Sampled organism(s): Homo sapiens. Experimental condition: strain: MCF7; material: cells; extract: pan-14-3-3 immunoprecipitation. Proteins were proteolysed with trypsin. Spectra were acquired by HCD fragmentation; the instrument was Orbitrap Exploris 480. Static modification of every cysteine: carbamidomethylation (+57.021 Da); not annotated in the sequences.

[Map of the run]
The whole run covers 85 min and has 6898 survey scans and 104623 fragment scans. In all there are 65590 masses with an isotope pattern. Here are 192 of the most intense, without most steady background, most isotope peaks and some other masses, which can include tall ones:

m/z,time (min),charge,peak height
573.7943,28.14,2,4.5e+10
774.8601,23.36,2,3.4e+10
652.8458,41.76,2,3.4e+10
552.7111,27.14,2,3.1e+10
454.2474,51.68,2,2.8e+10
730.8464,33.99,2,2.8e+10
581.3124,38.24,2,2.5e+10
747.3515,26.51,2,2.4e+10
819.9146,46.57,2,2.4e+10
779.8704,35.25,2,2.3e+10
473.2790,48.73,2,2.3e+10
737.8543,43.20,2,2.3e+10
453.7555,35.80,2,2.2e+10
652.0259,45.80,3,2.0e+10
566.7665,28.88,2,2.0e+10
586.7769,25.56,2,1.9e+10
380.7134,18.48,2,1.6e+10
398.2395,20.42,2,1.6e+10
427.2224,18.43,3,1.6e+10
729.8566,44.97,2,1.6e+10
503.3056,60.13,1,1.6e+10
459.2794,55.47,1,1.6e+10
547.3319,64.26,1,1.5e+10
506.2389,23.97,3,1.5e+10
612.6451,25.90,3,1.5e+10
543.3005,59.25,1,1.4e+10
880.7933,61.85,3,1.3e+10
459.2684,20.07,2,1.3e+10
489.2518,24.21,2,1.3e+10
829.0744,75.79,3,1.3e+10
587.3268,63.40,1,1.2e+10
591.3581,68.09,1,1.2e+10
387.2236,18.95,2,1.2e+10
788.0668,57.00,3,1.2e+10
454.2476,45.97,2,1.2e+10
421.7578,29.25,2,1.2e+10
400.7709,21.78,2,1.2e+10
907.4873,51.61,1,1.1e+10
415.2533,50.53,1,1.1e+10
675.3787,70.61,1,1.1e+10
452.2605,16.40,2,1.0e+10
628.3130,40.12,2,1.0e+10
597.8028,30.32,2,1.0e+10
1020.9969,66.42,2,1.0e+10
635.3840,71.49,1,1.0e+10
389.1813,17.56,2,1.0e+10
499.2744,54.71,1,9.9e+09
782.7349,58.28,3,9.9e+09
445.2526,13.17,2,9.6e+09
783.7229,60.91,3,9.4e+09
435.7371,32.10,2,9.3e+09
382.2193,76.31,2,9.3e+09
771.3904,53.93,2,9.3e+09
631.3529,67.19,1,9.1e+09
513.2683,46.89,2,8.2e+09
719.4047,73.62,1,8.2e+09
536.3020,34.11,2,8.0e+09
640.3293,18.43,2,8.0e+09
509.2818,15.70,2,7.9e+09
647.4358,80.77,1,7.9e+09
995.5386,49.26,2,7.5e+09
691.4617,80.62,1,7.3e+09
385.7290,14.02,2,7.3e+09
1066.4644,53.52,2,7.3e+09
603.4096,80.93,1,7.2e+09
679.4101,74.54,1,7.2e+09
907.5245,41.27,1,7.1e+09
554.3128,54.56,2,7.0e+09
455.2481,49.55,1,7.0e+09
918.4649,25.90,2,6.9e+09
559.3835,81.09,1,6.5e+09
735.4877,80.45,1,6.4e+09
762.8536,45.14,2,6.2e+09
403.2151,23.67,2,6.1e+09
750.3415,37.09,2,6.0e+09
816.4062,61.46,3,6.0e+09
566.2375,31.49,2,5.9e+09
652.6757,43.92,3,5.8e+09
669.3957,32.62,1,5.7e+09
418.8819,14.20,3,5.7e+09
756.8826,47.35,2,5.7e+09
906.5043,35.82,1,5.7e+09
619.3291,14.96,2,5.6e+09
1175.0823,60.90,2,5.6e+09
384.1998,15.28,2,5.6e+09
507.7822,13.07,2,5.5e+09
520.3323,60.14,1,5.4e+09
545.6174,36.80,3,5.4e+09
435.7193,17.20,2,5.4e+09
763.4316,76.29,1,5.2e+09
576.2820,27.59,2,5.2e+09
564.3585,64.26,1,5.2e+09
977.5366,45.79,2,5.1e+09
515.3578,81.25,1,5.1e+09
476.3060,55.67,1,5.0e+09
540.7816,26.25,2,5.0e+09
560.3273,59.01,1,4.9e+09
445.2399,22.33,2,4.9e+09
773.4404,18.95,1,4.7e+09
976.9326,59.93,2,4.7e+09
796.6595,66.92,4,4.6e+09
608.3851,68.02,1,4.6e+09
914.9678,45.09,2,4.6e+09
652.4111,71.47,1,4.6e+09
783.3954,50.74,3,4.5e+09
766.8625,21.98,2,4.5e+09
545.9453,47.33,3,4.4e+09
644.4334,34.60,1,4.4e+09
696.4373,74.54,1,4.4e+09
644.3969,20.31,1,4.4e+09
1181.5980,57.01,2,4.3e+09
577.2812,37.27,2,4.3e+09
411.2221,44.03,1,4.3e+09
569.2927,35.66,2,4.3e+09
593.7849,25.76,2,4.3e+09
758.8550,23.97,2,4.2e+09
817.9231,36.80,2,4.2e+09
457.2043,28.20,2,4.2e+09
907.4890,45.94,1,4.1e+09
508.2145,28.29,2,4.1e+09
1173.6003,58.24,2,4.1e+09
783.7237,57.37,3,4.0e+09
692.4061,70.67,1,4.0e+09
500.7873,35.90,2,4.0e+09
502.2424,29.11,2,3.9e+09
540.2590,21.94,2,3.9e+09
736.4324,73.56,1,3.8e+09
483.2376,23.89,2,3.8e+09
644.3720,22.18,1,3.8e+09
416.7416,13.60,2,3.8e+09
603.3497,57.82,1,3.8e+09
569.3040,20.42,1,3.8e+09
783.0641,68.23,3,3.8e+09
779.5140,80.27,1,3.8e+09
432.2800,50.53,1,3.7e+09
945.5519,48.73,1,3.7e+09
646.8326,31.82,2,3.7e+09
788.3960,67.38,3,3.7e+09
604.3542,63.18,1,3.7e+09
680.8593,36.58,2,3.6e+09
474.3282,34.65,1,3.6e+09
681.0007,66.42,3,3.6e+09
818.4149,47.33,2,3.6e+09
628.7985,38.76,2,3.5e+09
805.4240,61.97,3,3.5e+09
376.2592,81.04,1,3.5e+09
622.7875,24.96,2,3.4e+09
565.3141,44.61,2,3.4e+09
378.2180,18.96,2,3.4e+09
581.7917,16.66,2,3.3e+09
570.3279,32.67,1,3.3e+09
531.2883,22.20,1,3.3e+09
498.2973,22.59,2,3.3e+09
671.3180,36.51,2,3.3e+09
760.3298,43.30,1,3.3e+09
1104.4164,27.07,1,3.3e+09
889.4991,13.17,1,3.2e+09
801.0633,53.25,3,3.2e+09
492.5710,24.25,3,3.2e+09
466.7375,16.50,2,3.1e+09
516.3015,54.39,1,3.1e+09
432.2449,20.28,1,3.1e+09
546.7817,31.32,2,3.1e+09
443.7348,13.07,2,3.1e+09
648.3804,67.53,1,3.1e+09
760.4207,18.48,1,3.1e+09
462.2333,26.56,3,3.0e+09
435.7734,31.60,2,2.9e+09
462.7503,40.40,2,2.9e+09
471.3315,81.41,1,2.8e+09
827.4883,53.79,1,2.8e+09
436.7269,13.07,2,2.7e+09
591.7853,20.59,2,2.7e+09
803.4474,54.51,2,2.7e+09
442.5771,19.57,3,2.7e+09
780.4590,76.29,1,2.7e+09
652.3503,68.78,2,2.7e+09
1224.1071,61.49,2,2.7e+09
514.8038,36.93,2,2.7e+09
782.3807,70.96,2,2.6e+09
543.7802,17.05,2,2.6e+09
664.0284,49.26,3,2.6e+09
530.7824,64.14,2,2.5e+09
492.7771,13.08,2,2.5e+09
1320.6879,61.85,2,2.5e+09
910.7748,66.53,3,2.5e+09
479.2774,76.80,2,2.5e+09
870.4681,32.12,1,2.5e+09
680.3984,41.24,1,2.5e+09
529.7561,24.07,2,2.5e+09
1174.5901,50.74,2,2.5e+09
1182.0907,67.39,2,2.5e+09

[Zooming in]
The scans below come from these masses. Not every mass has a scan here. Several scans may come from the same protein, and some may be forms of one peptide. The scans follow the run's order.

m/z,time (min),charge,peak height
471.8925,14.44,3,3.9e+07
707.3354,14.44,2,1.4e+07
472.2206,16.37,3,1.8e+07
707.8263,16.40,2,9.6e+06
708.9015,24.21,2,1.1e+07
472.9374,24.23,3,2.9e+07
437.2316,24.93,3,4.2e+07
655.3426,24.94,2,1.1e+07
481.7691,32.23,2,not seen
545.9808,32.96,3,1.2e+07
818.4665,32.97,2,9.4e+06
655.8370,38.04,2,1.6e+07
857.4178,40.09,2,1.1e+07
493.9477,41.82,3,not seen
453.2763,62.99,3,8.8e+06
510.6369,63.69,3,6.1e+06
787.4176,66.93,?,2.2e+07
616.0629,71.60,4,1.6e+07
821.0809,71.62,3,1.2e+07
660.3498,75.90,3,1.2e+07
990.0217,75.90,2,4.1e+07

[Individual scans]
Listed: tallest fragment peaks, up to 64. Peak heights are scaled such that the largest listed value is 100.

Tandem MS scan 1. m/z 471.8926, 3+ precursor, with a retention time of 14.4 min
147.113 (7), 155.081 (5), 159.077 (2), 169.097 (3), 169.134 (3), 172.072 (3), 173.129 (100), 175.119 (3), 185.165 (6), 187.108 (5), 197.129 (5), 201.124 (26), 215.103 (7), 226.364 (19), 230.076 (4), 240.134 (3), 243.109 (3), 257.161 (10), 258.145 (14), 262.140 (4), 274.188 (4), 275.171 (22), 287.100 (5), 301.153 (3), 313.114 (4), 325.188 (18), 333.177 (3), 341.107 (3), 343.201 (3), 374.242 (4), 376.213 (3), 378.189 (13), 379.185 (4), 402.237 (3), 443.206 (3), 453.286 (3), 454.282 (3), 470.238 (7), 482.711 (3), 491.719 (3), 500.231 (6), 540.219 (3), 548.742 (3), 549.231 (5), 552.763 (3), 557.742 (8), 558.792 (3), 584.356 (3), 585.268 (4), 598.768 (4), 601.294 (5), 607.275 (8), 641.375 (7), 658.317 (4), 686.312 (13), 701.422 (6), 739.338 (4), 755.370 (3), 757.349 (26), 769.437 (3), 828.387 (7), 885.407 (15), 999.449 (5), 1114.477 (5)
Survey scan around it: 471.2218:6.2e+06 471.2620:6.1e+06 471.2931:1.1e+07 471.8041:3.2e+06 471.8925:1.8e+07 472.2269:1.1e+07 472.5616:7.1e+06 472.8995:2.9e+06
Matched peaks: y1 = 147.113, y2 = 262.140, y3 = 333.177, y4 = 470.238, y5 = 585.268, y6 = 686.312, y7 = 757.349, y8 = 828.387, y9 = 885.407, y9^2 = 443.206, y10 = 999.449, y10^2 = 500.231, y11 = 1114.477, y11^2 = 557.742, y12^2 = 607.275, b2 = 201.124, y7-18 = 739.338, y10-17^2 = 491.719, y11-18^2 = 548.742, y11-17^2 = 549.231, y12-17^2 = 598.768, a2 = 173.129, internal-NG = 172.072, internal-VD-28 = 187.108, internal-VD = 215.103, internal-DN = 230.076, internal-NGA = 243.109, internal-DNG = 287.100, internal-GAAT = 301.153
Peptide call: SLVDNGAATDHADK - 0.99
From: Protein TANC2 (TANC2, Q9HCD6)

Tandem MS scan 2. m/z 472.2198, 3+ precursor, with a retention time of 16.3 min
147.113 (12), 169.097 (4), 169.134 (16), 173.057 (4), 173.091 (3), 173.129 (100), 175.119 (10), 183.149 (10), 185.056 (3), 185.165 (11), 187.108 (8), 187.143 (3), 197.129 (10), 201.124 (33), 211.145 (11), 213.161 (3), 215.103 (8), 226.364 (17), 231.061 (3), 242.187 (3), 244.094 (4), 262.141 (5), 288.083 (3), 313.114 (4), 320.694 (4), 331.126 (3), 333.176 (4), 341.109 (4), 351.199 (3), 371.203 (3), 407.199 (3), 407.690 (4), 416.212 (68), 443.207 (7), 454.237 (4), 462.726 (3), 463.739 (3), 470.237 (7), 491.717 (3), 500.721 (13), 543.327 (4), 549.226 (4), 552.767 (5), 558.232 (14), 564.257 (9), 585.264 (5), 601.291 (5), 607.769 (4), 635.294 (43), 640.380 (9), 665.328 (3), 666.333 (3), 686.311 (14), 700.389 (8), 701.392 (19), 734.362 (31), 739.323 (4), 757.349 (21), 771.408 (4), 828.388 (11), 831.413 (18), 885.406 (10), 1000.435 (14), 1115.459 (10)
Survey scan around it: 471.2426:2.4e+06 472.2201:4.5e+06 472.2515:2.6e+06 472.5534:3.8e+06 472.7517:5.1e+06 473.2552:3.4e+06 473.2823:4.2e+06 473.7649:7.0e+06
Against scan 1, the neutral mass is about 0.98 Da heavier. Shared peaks include scan 1's y3, y4, y5, y6, y7, y8, y9 and y9^2. Shifted by that mass, divided by the ion's charge: that scan's y10 to 1000.435, y10^2 to 500.721, y11 to 1115.459, y11^2 to 558.232, y12^2 to 607.769.
Matched peaks: y1 = 147.113, y2 = 262.141, y3 = 333.176, y4 = 470.237, y5 = 585.264, y6 = 686.311, y7 = 757.349, y8 = 828.388, y9 = 885.406, y9^2 = 443.207, y10 = 1000.435, y10^2 = 500.721, y11 = 1115.459, y11^2 = 558.232, y12^2 = 607.769, b2 = 201.124, y10-18^2 = 491.717, y11-18^2 = 549.226, a2 = 173.129, internal-N[Deamidated]G = 173.057, internal-AT = 173.091, internal-LV-28 = 185.165, internal-VD-28 = 187.108, internal-LV = 213.161, internal-VD = 215.103, internal-DN[Deamidated] = 231.061, internal-N[Deamidated]GA = 244.094, internal-DN[Deamidated]G = 288.083
Peptide call: SLVDN[Deamidated]GAATDHADK - 0.99
From: Protein TANC2 (TANC2, Q9HCD6)

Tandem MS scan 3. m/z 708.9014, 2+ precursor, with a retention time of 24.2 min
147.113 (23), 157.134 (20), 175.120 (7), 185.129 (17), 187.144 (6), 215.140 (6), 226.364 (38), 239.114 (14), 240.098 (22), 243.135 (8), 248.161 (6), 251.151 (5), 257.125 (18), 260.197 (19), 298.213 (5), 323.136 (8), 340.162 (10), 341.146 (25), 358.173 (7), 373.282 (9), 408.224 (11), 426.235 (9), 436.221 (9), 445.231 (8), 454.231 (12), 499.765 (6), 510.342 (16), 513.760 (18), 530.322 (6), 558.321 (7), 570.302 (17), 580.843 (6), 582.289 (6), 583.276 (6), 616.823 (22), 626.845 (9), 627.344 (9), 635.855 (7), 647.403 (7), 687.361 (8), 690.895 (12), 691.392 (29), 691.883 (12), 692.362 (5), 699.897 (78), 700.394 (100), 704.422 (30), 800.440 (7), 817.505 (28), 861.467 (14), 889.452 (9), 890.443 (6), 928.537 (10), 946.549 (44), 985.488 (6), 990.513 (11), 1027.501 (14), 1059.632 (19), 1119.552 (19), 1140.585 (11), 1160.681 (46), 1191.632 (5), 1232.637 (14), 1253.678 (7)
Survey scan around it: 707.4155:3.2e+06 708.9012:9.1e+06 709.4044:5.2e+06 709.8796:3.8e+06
Matched peaks: y1 = 147.113, y2 = 260.197, y3 = 373.282, y4 = 510.342, y5 = 647.403, y6 = 704.422, y7 = 817.505, y8 = 946.549, y9 = 1059.632, y9^2 = 530.322, y10 = 1160.681, y10^2 = 580.843, b2 = 257.125, b3 = 358.173, b8^2 = 454.231, b11^2 = 635.855, y8-18 = 928.537, b2-18 = 239.114, b2-17 = 240.098, b3-18 = 340.162, b3-17 = 341.146, b5-18 = 582.289, b5-17 = 583.276, b8-18 = 889.452, b8-17 = 890.443, b8-18^2 = 445.231, b9-17 = 1027.501, b9-18^2 = 513.760, b10-17 = 1140.585, b10-18^2 = 570.302, b11-17 = 1253.678, b11-18^2 = 626.845, parent-18^2 = 699.897, parent-17^2 = 700.394, internal-TI-28 = 187.144, internal-TI = 215.140, internal-IE = 243.135, internal-HI = 251.151, b11-18^2 M+1 = 627.344
Peptide call: QQTIELGHHILK - 0.99
From: Protein TANC2 (TANC2, Q9HCD6)

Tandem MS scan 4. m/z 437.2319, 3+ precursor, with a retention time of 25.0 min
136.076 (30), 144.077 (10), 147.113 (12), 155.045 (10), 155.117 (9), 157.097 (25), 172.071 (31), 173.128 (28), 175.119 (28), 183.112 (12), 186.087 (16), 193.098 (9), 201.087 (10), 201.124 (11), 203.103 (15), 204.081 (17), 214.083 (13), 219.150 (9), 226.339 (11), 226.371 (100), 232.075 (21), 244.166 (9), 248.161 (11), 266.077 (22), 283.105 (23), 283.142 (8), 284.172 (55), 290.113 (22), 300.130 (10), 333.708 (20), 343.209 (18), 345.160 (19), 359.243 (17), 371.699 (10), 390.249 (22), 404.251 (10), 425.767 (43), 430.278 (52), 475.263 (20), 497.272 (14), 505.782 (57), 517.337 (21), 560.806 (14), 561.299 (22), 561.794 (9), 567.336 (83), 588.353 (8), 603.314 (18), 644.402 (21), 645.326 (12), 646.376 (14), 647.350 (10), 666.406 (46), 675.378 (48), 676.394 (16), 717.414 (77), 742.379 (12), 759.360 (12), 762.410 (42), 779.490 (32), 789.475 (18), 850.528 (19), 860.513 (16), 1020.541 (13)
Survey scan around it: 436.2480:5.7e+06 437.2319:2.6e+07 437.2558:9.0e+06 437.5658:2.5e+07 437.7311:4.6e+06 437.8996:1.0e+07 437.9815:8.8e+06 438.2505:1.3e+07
Matched peaks: y1 = 175.119, y3 = 359.243, y4 = 430.278, y5 = 567.336, y5^2 = 284.172, y6 = 666.406, y6^2 = 333.708, y7 = 779.490, y7^2 = 390.249, y8 = 850.528, y8^2 = 425.767, y9^2 = 505.782, b2 = 172.071, b3 = 300.130, y9-17^2 = 497.272, y10-17^2 = 561.299, b2-17 = 155.045, b3-17 = 283.105, a2 = 144.077, internal-GQ = 186.087, internal-CA-28 = 204.081, internal-CA = 232.075, internal-CAL = 345.160
Peptide call: NGQCALVHAALR - 0.99
From: Protein TANC2 (TANC2, Q9HCD6)

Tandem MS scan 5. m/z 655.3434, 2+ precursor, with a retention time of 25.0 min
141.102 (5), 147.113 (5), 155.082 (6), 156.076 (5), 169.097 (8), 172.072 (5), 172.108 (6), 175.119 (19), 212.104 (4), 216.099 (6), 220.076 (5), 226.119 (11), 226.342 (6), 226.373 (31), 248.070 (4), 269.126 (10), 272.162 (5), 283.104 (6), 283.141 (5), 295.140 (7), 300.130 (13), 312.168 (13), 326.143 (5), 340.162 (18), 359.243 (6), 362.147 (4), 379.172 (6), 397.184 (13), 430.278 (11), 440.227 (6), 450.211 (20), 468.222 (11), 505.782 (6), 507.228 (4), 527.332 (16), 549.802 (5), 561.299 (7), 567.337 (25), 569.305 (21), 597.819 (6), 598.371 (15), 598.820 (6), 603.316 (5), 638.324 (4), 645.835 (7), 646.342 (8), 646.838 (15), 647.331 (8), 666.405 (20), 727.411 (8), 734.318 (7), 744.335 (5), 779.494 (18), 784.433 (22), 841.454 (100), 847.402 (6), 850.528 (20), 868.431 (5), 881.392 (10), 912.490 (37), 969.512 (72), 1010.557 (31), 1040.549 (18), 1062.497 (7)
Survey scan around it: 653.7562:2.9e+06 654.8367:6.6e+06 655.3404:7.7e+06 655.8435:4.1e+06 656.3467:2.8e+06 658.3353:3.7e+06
Matched peaks: y1 = 175.119, y3 = 359.243, y4 = 430.278, y5 = 527.332, y6 = 598.371, y7 = 727.411, y8 = 784.433, y9 = 841.454, y10 = 912.490, y11 = 969.512, y12 = 1040.549, y13^2 = 569.305, y14^2 = 597.819, b3 = 172.072, b4 = 269.126, b5 = 340.162, b6 = 397.184, b7 = 468.222, b6-18 = 379.172, b7-18 = 450.211, b8-18 = 507.228, a5 = 312.168, a7 = 440.227, parent-18^2 = 645.835, internal-PA-28 = 141.102, internal-GP = 155.082, internal-PA = 169.097, internal-GGP = 212.104, internal-GPA = 226.119, internal-GGPA = 283.141, parent-18^2 M+1 = 646.342
Peptide call: GGGPAGAGGEAPAALR as its M+1 isotope - 0.90

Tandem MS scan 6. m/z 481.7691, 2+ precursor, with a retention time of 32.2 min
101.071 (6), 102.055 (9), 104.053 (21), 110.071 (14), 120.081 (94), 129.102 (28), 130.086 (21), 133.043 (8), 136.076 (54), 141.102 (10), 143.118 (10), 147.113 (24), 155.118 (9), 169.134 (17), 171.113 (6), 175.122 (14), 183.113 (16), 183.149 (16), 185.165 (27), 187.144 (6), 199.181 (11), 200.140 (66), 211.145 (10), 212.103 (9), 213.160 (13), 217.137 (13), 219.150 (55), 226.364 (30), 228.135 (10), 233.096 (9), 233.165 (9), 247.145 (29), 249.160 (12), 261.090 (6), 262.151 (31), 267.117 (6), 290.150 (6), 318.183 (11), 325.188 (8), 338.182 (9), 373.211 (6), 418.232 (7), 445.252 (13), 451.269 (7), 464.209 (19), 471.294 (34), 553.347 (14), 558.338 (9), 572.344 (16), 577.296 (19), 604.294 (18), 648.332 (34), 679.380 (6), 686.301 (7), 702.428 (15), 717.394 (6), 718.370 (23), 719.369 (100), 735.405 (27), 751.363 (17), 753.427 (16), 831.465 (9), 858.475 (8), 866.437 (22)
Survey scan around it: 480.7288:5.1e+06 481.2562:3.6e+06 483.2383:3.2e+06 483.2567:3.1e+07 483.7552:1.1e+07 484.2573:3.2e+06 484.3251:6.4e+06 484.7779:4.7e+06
Matched peaks: y1 = 147.113, y4 = 471.294, y5 = 572.344, y6 = 735.405, b2 = 228.135, y1-18 = 129.102, y1-17 = 130.086, y6-18 = 717.394, y7-17 = 831.465, a2 = 200.140, internal-PNI = 325.188, imm. Y = 136.076
Peptide call: NLYTPNIK - 0.99
From: Protein TANC2 (TANC2, Q9HCD6)

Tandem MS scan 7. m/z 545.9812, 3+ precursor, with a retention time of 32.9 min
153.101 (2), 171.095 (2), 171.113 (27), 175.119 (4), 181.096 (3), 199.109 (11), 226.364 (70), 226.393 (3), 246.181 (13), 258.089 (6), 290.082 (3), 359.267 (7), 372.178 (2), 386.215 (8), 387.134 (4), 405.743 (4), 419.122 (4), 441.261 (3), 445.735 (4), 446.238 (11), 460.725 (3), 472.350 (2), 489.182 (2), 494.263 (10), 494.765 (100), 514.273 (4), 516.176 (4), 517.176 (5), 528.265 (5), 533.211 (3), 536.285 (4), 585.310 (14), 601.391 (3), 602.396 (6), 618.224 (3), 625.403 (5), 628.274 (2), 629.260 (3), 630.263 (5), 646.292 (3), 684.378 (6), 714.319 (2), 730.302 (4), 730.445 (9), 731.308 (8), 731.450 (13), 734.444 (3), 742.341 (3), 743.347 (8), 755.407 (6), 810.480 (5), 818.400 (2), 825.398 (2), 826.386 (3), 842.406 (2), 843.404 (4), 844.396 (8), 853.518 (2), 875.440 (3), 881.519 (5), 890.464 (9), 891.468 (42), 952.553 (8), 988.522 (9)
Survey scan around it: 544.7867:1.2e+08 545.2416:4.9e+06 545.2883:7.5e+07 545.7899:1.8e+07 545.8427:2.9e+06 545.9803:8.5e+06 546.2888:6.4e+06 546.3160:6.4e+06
Matched peaks: y1 = 175.119, y3 = 386.215, y4 = 514.273, y5 = 585.310, y6 = 684.378, y7 = 755.407, b5 = 625.403, b7 = 810.480, b7^2 = 405.743, b8 = 881.519, b8^2 = 441.261, b9 = 952.553, a8 = 853.518
Peptide call: RLLLEQGAAVAQPNR - 0.90
From: Protein TANC2 (TANC2, Q9HCD6)

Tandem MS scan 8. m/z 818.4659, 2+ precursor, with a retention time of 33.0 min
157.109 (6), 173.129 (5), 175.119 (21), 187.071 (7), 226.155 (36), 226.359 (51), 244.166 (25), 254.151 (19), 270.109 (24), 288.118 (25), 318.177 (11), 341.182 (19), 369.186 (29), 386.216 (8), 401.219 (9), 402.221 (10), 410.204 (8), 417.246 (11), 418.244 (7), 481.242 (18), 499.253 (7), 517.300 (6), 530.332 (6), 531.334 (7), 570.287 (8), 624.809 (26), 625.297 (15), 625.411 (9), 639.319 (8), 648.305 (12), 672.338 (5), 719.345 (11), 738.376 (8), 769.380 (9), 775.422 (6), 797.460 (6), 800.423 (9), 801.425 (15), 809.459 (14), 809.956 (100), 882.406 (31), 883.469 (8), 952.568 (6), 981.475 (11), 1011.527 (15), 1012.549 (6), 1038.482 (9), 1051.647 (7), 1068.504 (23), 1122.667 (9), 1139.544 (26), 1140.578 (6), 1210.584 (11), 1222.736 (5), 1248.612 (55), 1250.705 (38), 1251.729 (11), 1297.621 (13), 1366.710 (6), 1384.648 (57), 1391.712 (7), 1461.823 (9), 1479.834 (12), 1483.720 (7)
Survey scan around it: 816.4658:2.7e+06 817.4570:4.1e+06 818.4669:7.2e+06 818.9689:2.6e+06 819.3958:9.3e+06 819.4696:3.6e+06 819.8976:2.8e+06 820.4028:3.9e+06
Same neutral mass as scan 7, in a different charge state and at about the same time. The peaks in common include scan 7's b5, b9, y1 and y3.
Matched peaks: y1 = 175.119, y3 = 386.216, y9 = 883.469, y10 = 1011.527, y11 = 1140.578, y14 = 1479.834, b5 = 625.411, b9 = 952.568, b10 = 1051.647, b11 = 1122.667, b12 = 1250.705, b14 = 1461.823, y1-18 = 157.109, y3-17 = 369.186, y7-17 = 738.376, a12 = 1222.736, parent-18^2 = 809.459, parent-17^2 = 809.956
Peptide call: RLLLEQGAAVAQPNR - 0.99
From: Protein TANC2 (TANC2, Q9HCD6)

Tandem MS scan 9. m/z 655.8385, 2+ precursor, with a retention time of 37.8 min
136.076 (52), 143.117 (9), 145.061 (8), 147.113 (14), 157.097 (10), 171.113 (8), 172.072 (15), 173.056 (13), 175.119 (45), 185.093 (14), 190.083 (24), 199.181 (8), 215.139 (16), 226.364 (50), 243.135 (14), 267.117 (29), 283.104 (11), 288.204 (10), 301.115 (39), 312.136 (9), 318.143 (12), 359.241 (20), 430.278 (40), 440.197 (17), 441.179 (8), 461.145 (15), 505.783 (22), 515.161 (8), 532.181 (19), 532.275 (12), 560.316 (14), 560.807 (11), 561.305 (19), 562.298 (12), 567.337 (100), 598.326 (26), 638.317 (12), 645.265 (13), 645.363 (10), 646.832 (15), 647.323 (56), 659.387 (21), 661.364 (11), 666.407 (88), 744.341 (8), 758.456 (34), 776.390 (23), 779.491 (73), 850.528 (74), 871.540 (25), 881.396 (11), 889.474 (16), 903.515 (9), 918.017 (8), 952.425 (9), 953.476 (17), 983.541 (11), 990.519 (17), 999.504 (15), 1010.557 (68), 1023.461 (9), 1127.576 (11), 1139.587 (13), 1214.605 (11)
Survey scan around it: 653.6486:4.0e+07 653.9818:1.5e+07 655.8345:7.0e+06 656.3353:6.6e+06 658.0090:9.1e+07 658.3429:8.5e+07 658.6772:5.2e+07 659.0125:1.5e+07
Against scan 4, this peptide measures about 0.99 Da heavier. The peaks in common include scan 4's y1, y3, y4, y5, y6, y7, y8 and y9^2. Shifted by that mass: that scan's b2 to 173.056, b3 to 301.115.
Matched peaks: y1 = 175.119, y2 = 288.204, y3 = 359.241, y4 = 430.278, y5 = 567.337, y6 = 666.407, y7 = 779.491, y8 = 850.528, y9 = 1010.557, y9^2 = 505.783, y11^2 = 598.326, b2 = 173.056, b3 = 301.115, b4 = 461.145, b5 = 532.181, b6 = 645.265, b7 = 744.341, b8 = 881.396, b9 = 952.425, b10 = 1023.461, y10-17^2 = 561.305, b3-18 = 283.104, b5-17 = 515.161, a2 = 145.061, parent-18^2 = 646.832, parent-17^2 = 647.323
Peptide call: N[Deamidated]GQCALVHAALR - 0.98
From: Protein TANC2 (TANC2, Q9HCD6)

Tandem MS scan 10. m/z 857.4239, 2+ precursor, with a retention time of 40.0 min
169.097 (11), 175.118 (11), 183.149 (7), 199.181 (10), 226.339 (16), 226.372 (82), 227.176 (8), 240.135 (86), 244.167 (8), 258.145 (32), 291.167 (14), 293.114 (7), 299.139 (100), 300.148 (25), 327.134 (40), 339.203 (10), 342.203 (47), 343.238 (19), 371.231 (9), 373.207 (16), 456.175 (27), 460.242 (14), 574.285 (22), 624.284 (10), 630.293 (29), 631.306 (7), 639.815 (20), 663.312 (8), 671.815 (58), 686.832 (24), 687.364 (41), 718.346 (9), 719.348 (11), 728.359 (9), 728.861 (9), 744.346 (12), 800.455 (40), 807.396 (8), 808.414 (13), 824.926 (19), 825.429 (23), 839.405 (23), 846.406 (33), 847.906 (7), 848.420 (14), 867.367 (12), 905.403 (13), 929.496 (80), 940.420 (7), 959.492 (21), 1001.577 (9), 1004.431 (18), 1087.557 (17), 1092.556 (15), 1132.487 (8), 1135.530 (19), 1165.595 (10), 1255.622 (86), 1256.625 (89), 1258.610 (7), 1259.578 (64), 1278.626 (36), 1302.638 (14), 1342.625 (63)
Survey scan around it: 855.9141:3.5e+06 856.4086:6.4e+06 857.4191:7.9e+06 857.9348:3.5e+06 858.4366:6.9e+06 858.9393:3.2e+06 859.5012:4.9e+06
Matched peaks: y1 = 175.118, y10 = 1259.578, y10^2 = 630.293, y11^2 = 686.832, y12^2 = 744.346, b2 = 227.176, b3 = 342.203, a2 = 199.181, parent-18^2 = 848.420
Peptide call: LLDLPEKDEEEVER - 0.55
From: Protein TANC2 (TANC2, Q9HCD6), if the peptide is right

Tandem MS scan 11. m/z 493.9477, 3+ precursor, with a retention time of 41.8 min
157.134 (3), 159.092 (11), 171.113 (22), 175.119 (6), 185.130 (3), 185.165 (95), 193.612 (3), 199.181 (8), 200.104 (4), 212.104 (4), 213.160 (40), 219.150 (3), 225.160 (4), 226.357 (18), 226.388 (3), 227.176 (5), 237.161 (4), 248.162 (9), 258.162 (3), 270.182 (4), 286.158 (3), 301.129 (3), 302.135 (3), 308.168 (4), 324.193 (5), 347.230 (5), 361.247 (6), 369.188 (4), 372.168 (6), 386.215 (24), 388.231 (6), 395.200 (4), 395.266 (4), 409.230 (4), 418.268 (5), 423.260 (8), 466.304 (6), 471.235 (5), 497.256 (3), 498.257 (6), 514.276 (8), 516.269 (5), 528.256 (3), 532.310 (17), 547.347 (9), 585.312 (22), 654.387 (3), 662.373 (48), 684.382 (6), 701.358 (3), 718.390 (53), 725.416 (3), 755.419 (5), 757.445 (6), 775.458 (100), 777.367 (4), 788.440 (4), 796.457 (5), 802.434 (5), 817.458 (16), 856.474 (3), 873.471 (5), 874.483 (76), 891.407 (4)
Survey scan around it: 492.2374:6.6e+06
Against scan 8, the neutral mass is about 156.10 Da lighter. Shared peaks include scan 8's y1 and y3. Shifted by that mass: scan 8's b9 to 796.457 (b8 here).
Matched peaks: y1 = 175.119, y3 = 386.215, y3^2 = 193.612, y4 = 514.276, y5 = 585.312, y6 = 684.382, y7 = 755.419, b2 = 227.176, b6 = 654.387, b7 = 725.416, b8 = 796.457, y3-17 = 369.188, a2 = 199.181
Peptide call: LLLEQGAAVAQPNR - 0.90
From: Protein TANC2 (TANC2, Q9HCD6)

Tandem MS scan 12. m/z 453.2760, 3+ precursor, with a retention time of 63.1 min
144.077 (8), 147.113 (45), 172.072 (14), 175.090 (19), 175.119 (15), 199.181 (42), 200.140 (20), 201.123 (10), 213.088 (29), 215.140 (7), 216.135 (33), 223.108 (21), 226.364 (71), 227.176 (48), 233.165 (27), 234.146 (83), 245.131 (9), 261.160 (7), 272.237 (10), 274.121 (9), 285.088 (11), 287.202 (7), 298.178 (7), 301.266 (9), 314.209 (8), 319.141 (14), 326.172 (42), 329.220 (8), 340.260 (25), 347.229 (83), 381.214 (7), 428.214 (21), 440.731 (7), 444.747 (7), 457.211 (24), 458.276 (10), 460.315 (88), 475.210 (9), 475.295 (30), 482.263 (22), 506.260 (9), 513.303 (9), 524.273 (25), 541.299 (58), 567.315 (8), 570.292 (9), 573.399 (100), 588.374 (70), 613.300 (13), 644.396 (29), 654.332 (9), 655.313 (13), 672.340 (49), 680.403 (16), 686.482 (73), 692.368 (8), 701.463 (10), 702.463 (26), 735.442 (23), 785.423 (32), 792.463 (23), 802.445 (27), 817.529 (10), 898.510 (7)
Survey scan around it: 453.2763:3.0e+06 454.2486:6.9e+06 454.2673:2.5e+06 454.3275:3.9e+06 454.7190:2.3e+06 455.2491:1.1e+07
Matched peaks: y1 = 147.113, y2 = 234.146, y3 = 347.229, y4 = 460.315, y5 = 573.399, y5^2 = 287.202, y6 = 686.482, y7 = 817.529, b2 = 216.135, b4 = 428.214, b5 = 541.299, b6 = 672.340, b7 = 785.423, b8 = 898.510, y3-18 = 329.220, b5-17 = 524.273, b6-18 = 654.332, b6-17 = 655.313, a5 = 513.303, internal-II-28 = 199.181, internal-LS = 201.123, internal-PD = 213.088, internal-II = 227.176, internal-IM = 245.131, internal-LLS = 314.209, internal-PDI = 326.172, internal-IIL = 340.260, internal-PDIM = 457.211
Peptide call: SKPDIMIILLSK - 0.99
From: Protein TANC2 (TANC2, Q9HCD6)

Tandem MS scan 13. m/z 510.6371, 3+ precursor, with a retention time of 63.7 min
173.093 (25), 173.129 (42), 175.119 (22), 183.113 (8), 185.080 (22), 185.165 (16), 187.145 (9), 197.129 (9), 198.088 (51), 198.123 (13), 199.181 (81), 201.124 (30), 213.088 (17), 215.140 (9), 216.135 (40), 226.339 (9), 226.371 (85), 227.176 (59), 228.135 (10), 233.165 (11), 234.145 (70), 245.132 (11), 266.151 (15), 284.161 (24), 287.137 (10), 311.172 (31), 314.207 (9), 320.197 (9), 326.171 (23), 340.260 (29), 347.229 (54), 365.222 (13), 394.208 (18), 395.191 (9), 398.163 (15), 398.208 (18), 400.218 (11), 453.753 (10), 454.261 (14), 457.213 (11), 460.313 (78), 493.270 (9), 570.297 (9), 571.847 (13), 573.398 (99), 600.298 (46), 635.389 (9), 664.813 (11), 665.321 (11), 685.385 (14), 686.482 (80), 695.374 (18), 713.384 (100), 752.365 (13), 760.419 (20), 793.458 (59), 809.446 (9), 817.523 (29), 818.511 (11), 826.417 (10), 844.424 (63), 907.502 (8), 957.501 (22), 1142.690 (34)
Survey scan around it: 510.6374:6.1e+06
Relative to scan 12, this peptide measures about 172.08 Da heavier. Shared peaks include that scan's y2, y3, y4, y5, y6 and y7. Shifted by that mass: scan 12's b4 to 600.298 (b6 here), b5 to 713.384 (b7 here), b6 to 844.424 (b8 here), b7 to 957.501 (b9 here).
Matched peaks: y2 = 234.145, y3 = 347.229, y4 = 460.313, y5 = 573.398, y6 = 686.482, y7 = 817.523, y10 = 1142.690, y10^2 = 571.847, b2 = 173.093, b6 = 600.298, b7 = 713.384, b8 = 844.424, b9 = 957.501, y2-18 = 216.135, b7-18 = 695.374, b8-18 = 826.417, a7 = 685.385, internal-LS-28 = 173.129, internal-LS-18 = 183.113, internal-II-28 = 199.181, internal-LS = 201.124, internal-PD = 213.088, internal-II = 227.176, internal-IM = 245.132, internal-LLS = 314.207, internal-PDI = 326.171, internal-IIL = 340.260, internal-PDIM = 457.213, internal-PDIMI = 570.297
Peptide call: ATSKPDIMIILLSK - 0.99
From: Protein TANC2 (TANC2, Q9HCD6)

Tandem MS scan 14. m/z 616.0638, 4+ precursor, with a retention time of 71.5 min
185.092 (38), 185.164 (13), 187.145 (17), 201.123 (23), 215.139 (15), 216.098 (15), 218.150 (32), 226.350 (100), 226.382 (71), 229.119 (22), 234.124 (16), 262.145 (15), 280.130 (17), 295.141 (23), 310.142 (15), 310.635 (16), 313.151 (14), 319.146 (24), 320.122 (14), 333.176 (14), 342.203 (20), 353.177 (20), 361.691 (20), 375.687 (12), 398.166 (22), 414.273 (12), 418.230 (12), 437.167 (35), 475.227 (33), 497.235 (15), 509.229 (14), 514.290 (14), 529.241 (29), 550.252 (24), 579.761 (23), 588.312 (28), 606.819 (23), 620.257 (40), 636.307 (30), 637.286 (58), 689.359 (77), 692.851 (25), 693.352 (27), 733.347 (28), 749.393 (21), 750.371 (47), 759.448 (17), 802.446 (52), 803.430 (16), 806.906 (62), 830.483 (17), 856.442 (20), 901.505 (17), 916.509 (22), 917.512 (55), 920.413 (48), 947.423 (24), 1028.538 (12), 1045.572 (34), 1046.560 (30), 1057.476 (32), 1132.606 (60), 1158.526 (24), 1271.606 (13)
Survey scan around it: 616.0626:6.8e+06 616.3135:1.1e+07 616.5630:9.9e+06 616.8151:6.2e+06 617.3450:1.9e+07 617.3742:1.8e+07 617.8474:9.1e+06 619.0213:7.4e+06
Matched peaks: y2 = 262.145, y3 = 333.176, y9 = 920.413, y10 = 1057.476, y10^2 = 529.241, y11 = 1158.526, y11^2 = 579.761, y12 = 1271.606, y12^2 = 636.307, y13^2 = 692.851, y14^2 = 749.393, y15^2 = 806.906, y16^2 = 856.442, b4 = 509.229, b5 = 637.286, b5^2 = 319.146, b6 = 750.371, b6^2 = 375.687, b5-17 = 620.257, b5-18^2 = 310.142, b5-17^2 = 310.635, b6-17 = 733.347, internal-DLL = 342.203, y13^2 M+1 = 693.352
Peptide call: QGHWQIVDLLLTHGADVNMADK - 0.99
From: Protein TANC2 (TANC2, Q9HCD6)

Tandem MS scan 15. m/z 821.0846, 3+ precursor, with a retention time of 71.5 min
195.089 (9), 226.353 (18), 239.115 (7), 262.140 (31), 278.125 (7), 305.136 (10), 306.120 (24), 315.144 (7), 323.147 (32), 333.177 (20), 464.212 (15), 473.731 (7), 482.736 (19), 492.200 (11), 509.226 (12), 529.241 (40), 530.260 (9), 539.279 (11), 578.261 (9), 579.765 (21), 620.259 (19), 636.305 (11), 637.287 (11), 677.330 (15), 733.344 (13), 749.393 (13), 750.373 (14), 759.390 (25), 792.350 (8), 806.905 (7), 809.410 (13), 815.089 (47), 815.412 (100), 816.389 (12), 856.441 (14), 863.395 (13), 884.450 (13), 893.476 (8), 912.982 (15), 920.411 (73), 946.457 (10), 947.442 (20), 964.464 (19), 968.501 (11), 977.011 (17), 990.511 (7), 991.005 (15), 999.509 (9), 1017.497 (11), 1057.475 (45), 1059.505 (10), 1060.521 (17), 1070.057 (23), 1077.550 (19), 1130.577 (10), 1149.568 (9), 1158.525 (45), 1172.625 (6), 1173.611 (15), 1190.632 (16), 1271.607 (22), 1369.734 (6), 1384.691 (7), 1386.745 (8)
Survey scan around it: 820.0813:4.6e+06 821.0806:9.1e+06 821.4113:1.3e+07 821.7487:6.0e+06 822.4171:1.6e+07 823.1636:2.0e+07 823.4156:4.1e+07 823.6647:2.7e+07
The same neutral mass as scan 14, at another charge and at about the same time. Shared peaks include that scan's y10^2, y11, y11^2, y12, y12^2, y14^2, y15^2 and y16^2.
Matched peaks: y2 = 262.140, y3 = 333.177, y5 = 578.261, y6 = 677.330, y7 = 792.350, y8 = 863.395, y9 = 920.411, y10 = 1057.475, y10^2 = 529.241, y11 = 1158.525, y11^2 = 579.765, y12 = 1271.607, y12^2 = 636.305, y13 = 1384.691, y14^2 = 749.393, y15^2 = 806.905, y16^2 = 856.441, y17^2 = 912.982, y18^2 = 977.011, y19^2 = 1070.057, y20^3 = 759.390, b3 = 323.147, b4 = 509.226, b5 = 637.287, b6 = 750.373, b8 = 964.464, b8^2 = 482.736, b9 = 1077.550, b9^2 = 539.279, b10 = 1190.632, b18^2 = 999.509, y18-17^2 = 968.501, b3-18 = 305.136, b3-17 = 306.120, b4-17 = 492.200, b5-17 = 620.259, b6-17 = 733.344, b8-18 = 946.457, b8-17 = 947.442, b8-18^2 = 473.731, b9-17 = 1060.521, b10-18 = 1172.625, b10-17 = 1173.611, b12-18 = 1386.745, b16-17^2 = 884.450, b18-18^2 = 990.511, b18-17^2 = 991.005, parent-17^3 = 815.412, internal-GH = 195.089, internal-TH = 239.115, internal-WQ = 315.144
Peptide call: QGHWQIVDLLLTHGADVNMADK - 0.99
From: Protein TANC2 (TANC2, Q9HCD6)

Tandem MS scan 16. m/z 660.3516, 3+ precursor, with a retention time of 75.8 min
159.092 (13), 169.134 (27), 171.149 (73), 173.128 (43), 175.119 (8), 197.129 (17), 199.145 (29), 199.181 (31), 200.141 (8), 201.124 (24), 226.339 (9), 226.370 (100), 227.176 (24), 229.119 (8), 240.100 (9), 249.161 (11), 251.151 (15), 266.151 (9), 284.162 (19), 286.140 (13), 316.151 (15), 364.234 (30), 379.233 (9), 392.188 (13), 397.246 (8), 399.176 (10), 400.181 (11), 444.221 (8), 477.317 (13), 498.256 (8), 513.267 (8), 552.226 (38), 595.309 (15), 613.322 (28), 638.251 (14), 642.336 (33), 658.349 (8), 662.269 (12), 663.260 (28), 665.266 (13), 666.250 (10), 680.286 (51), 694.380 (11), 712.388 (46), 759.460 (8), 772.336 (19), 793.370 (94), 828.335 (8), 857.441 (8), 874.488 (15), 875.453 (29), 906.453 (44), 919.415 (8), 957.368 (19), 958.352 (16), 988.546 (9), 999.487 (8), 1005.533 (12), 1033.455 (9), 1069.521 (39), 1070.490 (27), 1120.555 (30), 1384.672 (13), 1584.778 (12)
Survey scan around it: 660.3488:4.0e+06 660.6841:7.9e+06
Matched peaks: y4 = 552.226, y5 = 680.286, y6 = 793.370, y7 = 906.453, y8 = 1069.521, y11 = 1384.672, y13 = 1584.778, b2 = 199.145, y5-17 = 663.260, a2 = 171.149, internal-PVS-18 = 266.151, internal-PVS = 284.162, internal-SEV = 316.151, internal-PVSL = 397.246, internal-PVSLSE = 613.322
Peptide call: VVPVSLSEVYLLQCNMK - 0.99
From: Protein TANC2 (TANC2, Q9HCD6)

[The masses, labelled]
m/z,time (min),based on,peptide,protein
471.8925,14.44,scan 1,SLVDNGAATDHADK,TANC2
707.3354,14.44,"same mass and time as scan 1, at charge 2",SLVDNGAATDHADK,TANC2
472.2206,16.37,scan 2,SLVDN[Deamidated]GAATDHADK,TANC2
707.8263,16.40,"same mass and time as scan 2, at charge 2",SLVDN[Deamidated]GAATDHADK,TANC2
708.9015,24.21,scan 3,QQTIELGHHILK,TANC2
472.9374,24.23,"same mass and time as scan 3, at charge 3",QQTIELGHHILK,TANC2
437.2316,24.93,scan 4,NGQCALVHAALR,TANC2
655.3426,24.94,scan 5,GGGPAGAGGEAPAALR as its M+1 isotope,-
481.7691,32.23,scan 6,NLYTPNIK,TANC2
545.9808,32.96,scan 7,RLLLEQGAAVAQPNR,TANC2
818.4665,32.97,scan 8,RLLLEQGAAVAQPNR,TANC2
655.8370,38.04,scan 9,N[Deamidated]GQCALVHAALR,TANC2
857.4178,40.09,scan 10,LLDLPEKDEEEVER (uncertain),"TANC2, if the peptide is right"
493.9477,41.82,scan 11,LLLEQGAAVAQPNR,TANC2
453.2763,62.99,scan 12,SKPDIMIILLSK,TANC2
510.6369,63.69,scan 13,ATSKPDIMIILLSK,TANC2
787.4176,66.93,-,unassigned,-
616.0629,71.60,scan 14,QGHWQIVDLLLTHGADVNMADK,TANC2
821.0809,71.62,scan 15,QGHWQIVDLLLTHGADVNMADK,TANC2
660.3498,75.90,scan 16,VVPVSLSEVYLLQCNMK,TANC2
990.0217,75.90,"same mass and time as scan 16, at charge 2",VVPVSLSEVYLLQCNMK,TANC2

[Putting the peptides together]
- Scans 1, 2, 3, 4, 6, 7, 8, 9, 11, 12, 13, 14, 15 and 16: 10 peptides of Protein TANC2 (TANC2, Q9HCD6). These scans cover residues 678-694, 807-818, 857-864, 950-961, 1051-1065, 1077-1098, 1151-1164 and 1233-1246 of its 1990 residues. Scan 10 may belong here too.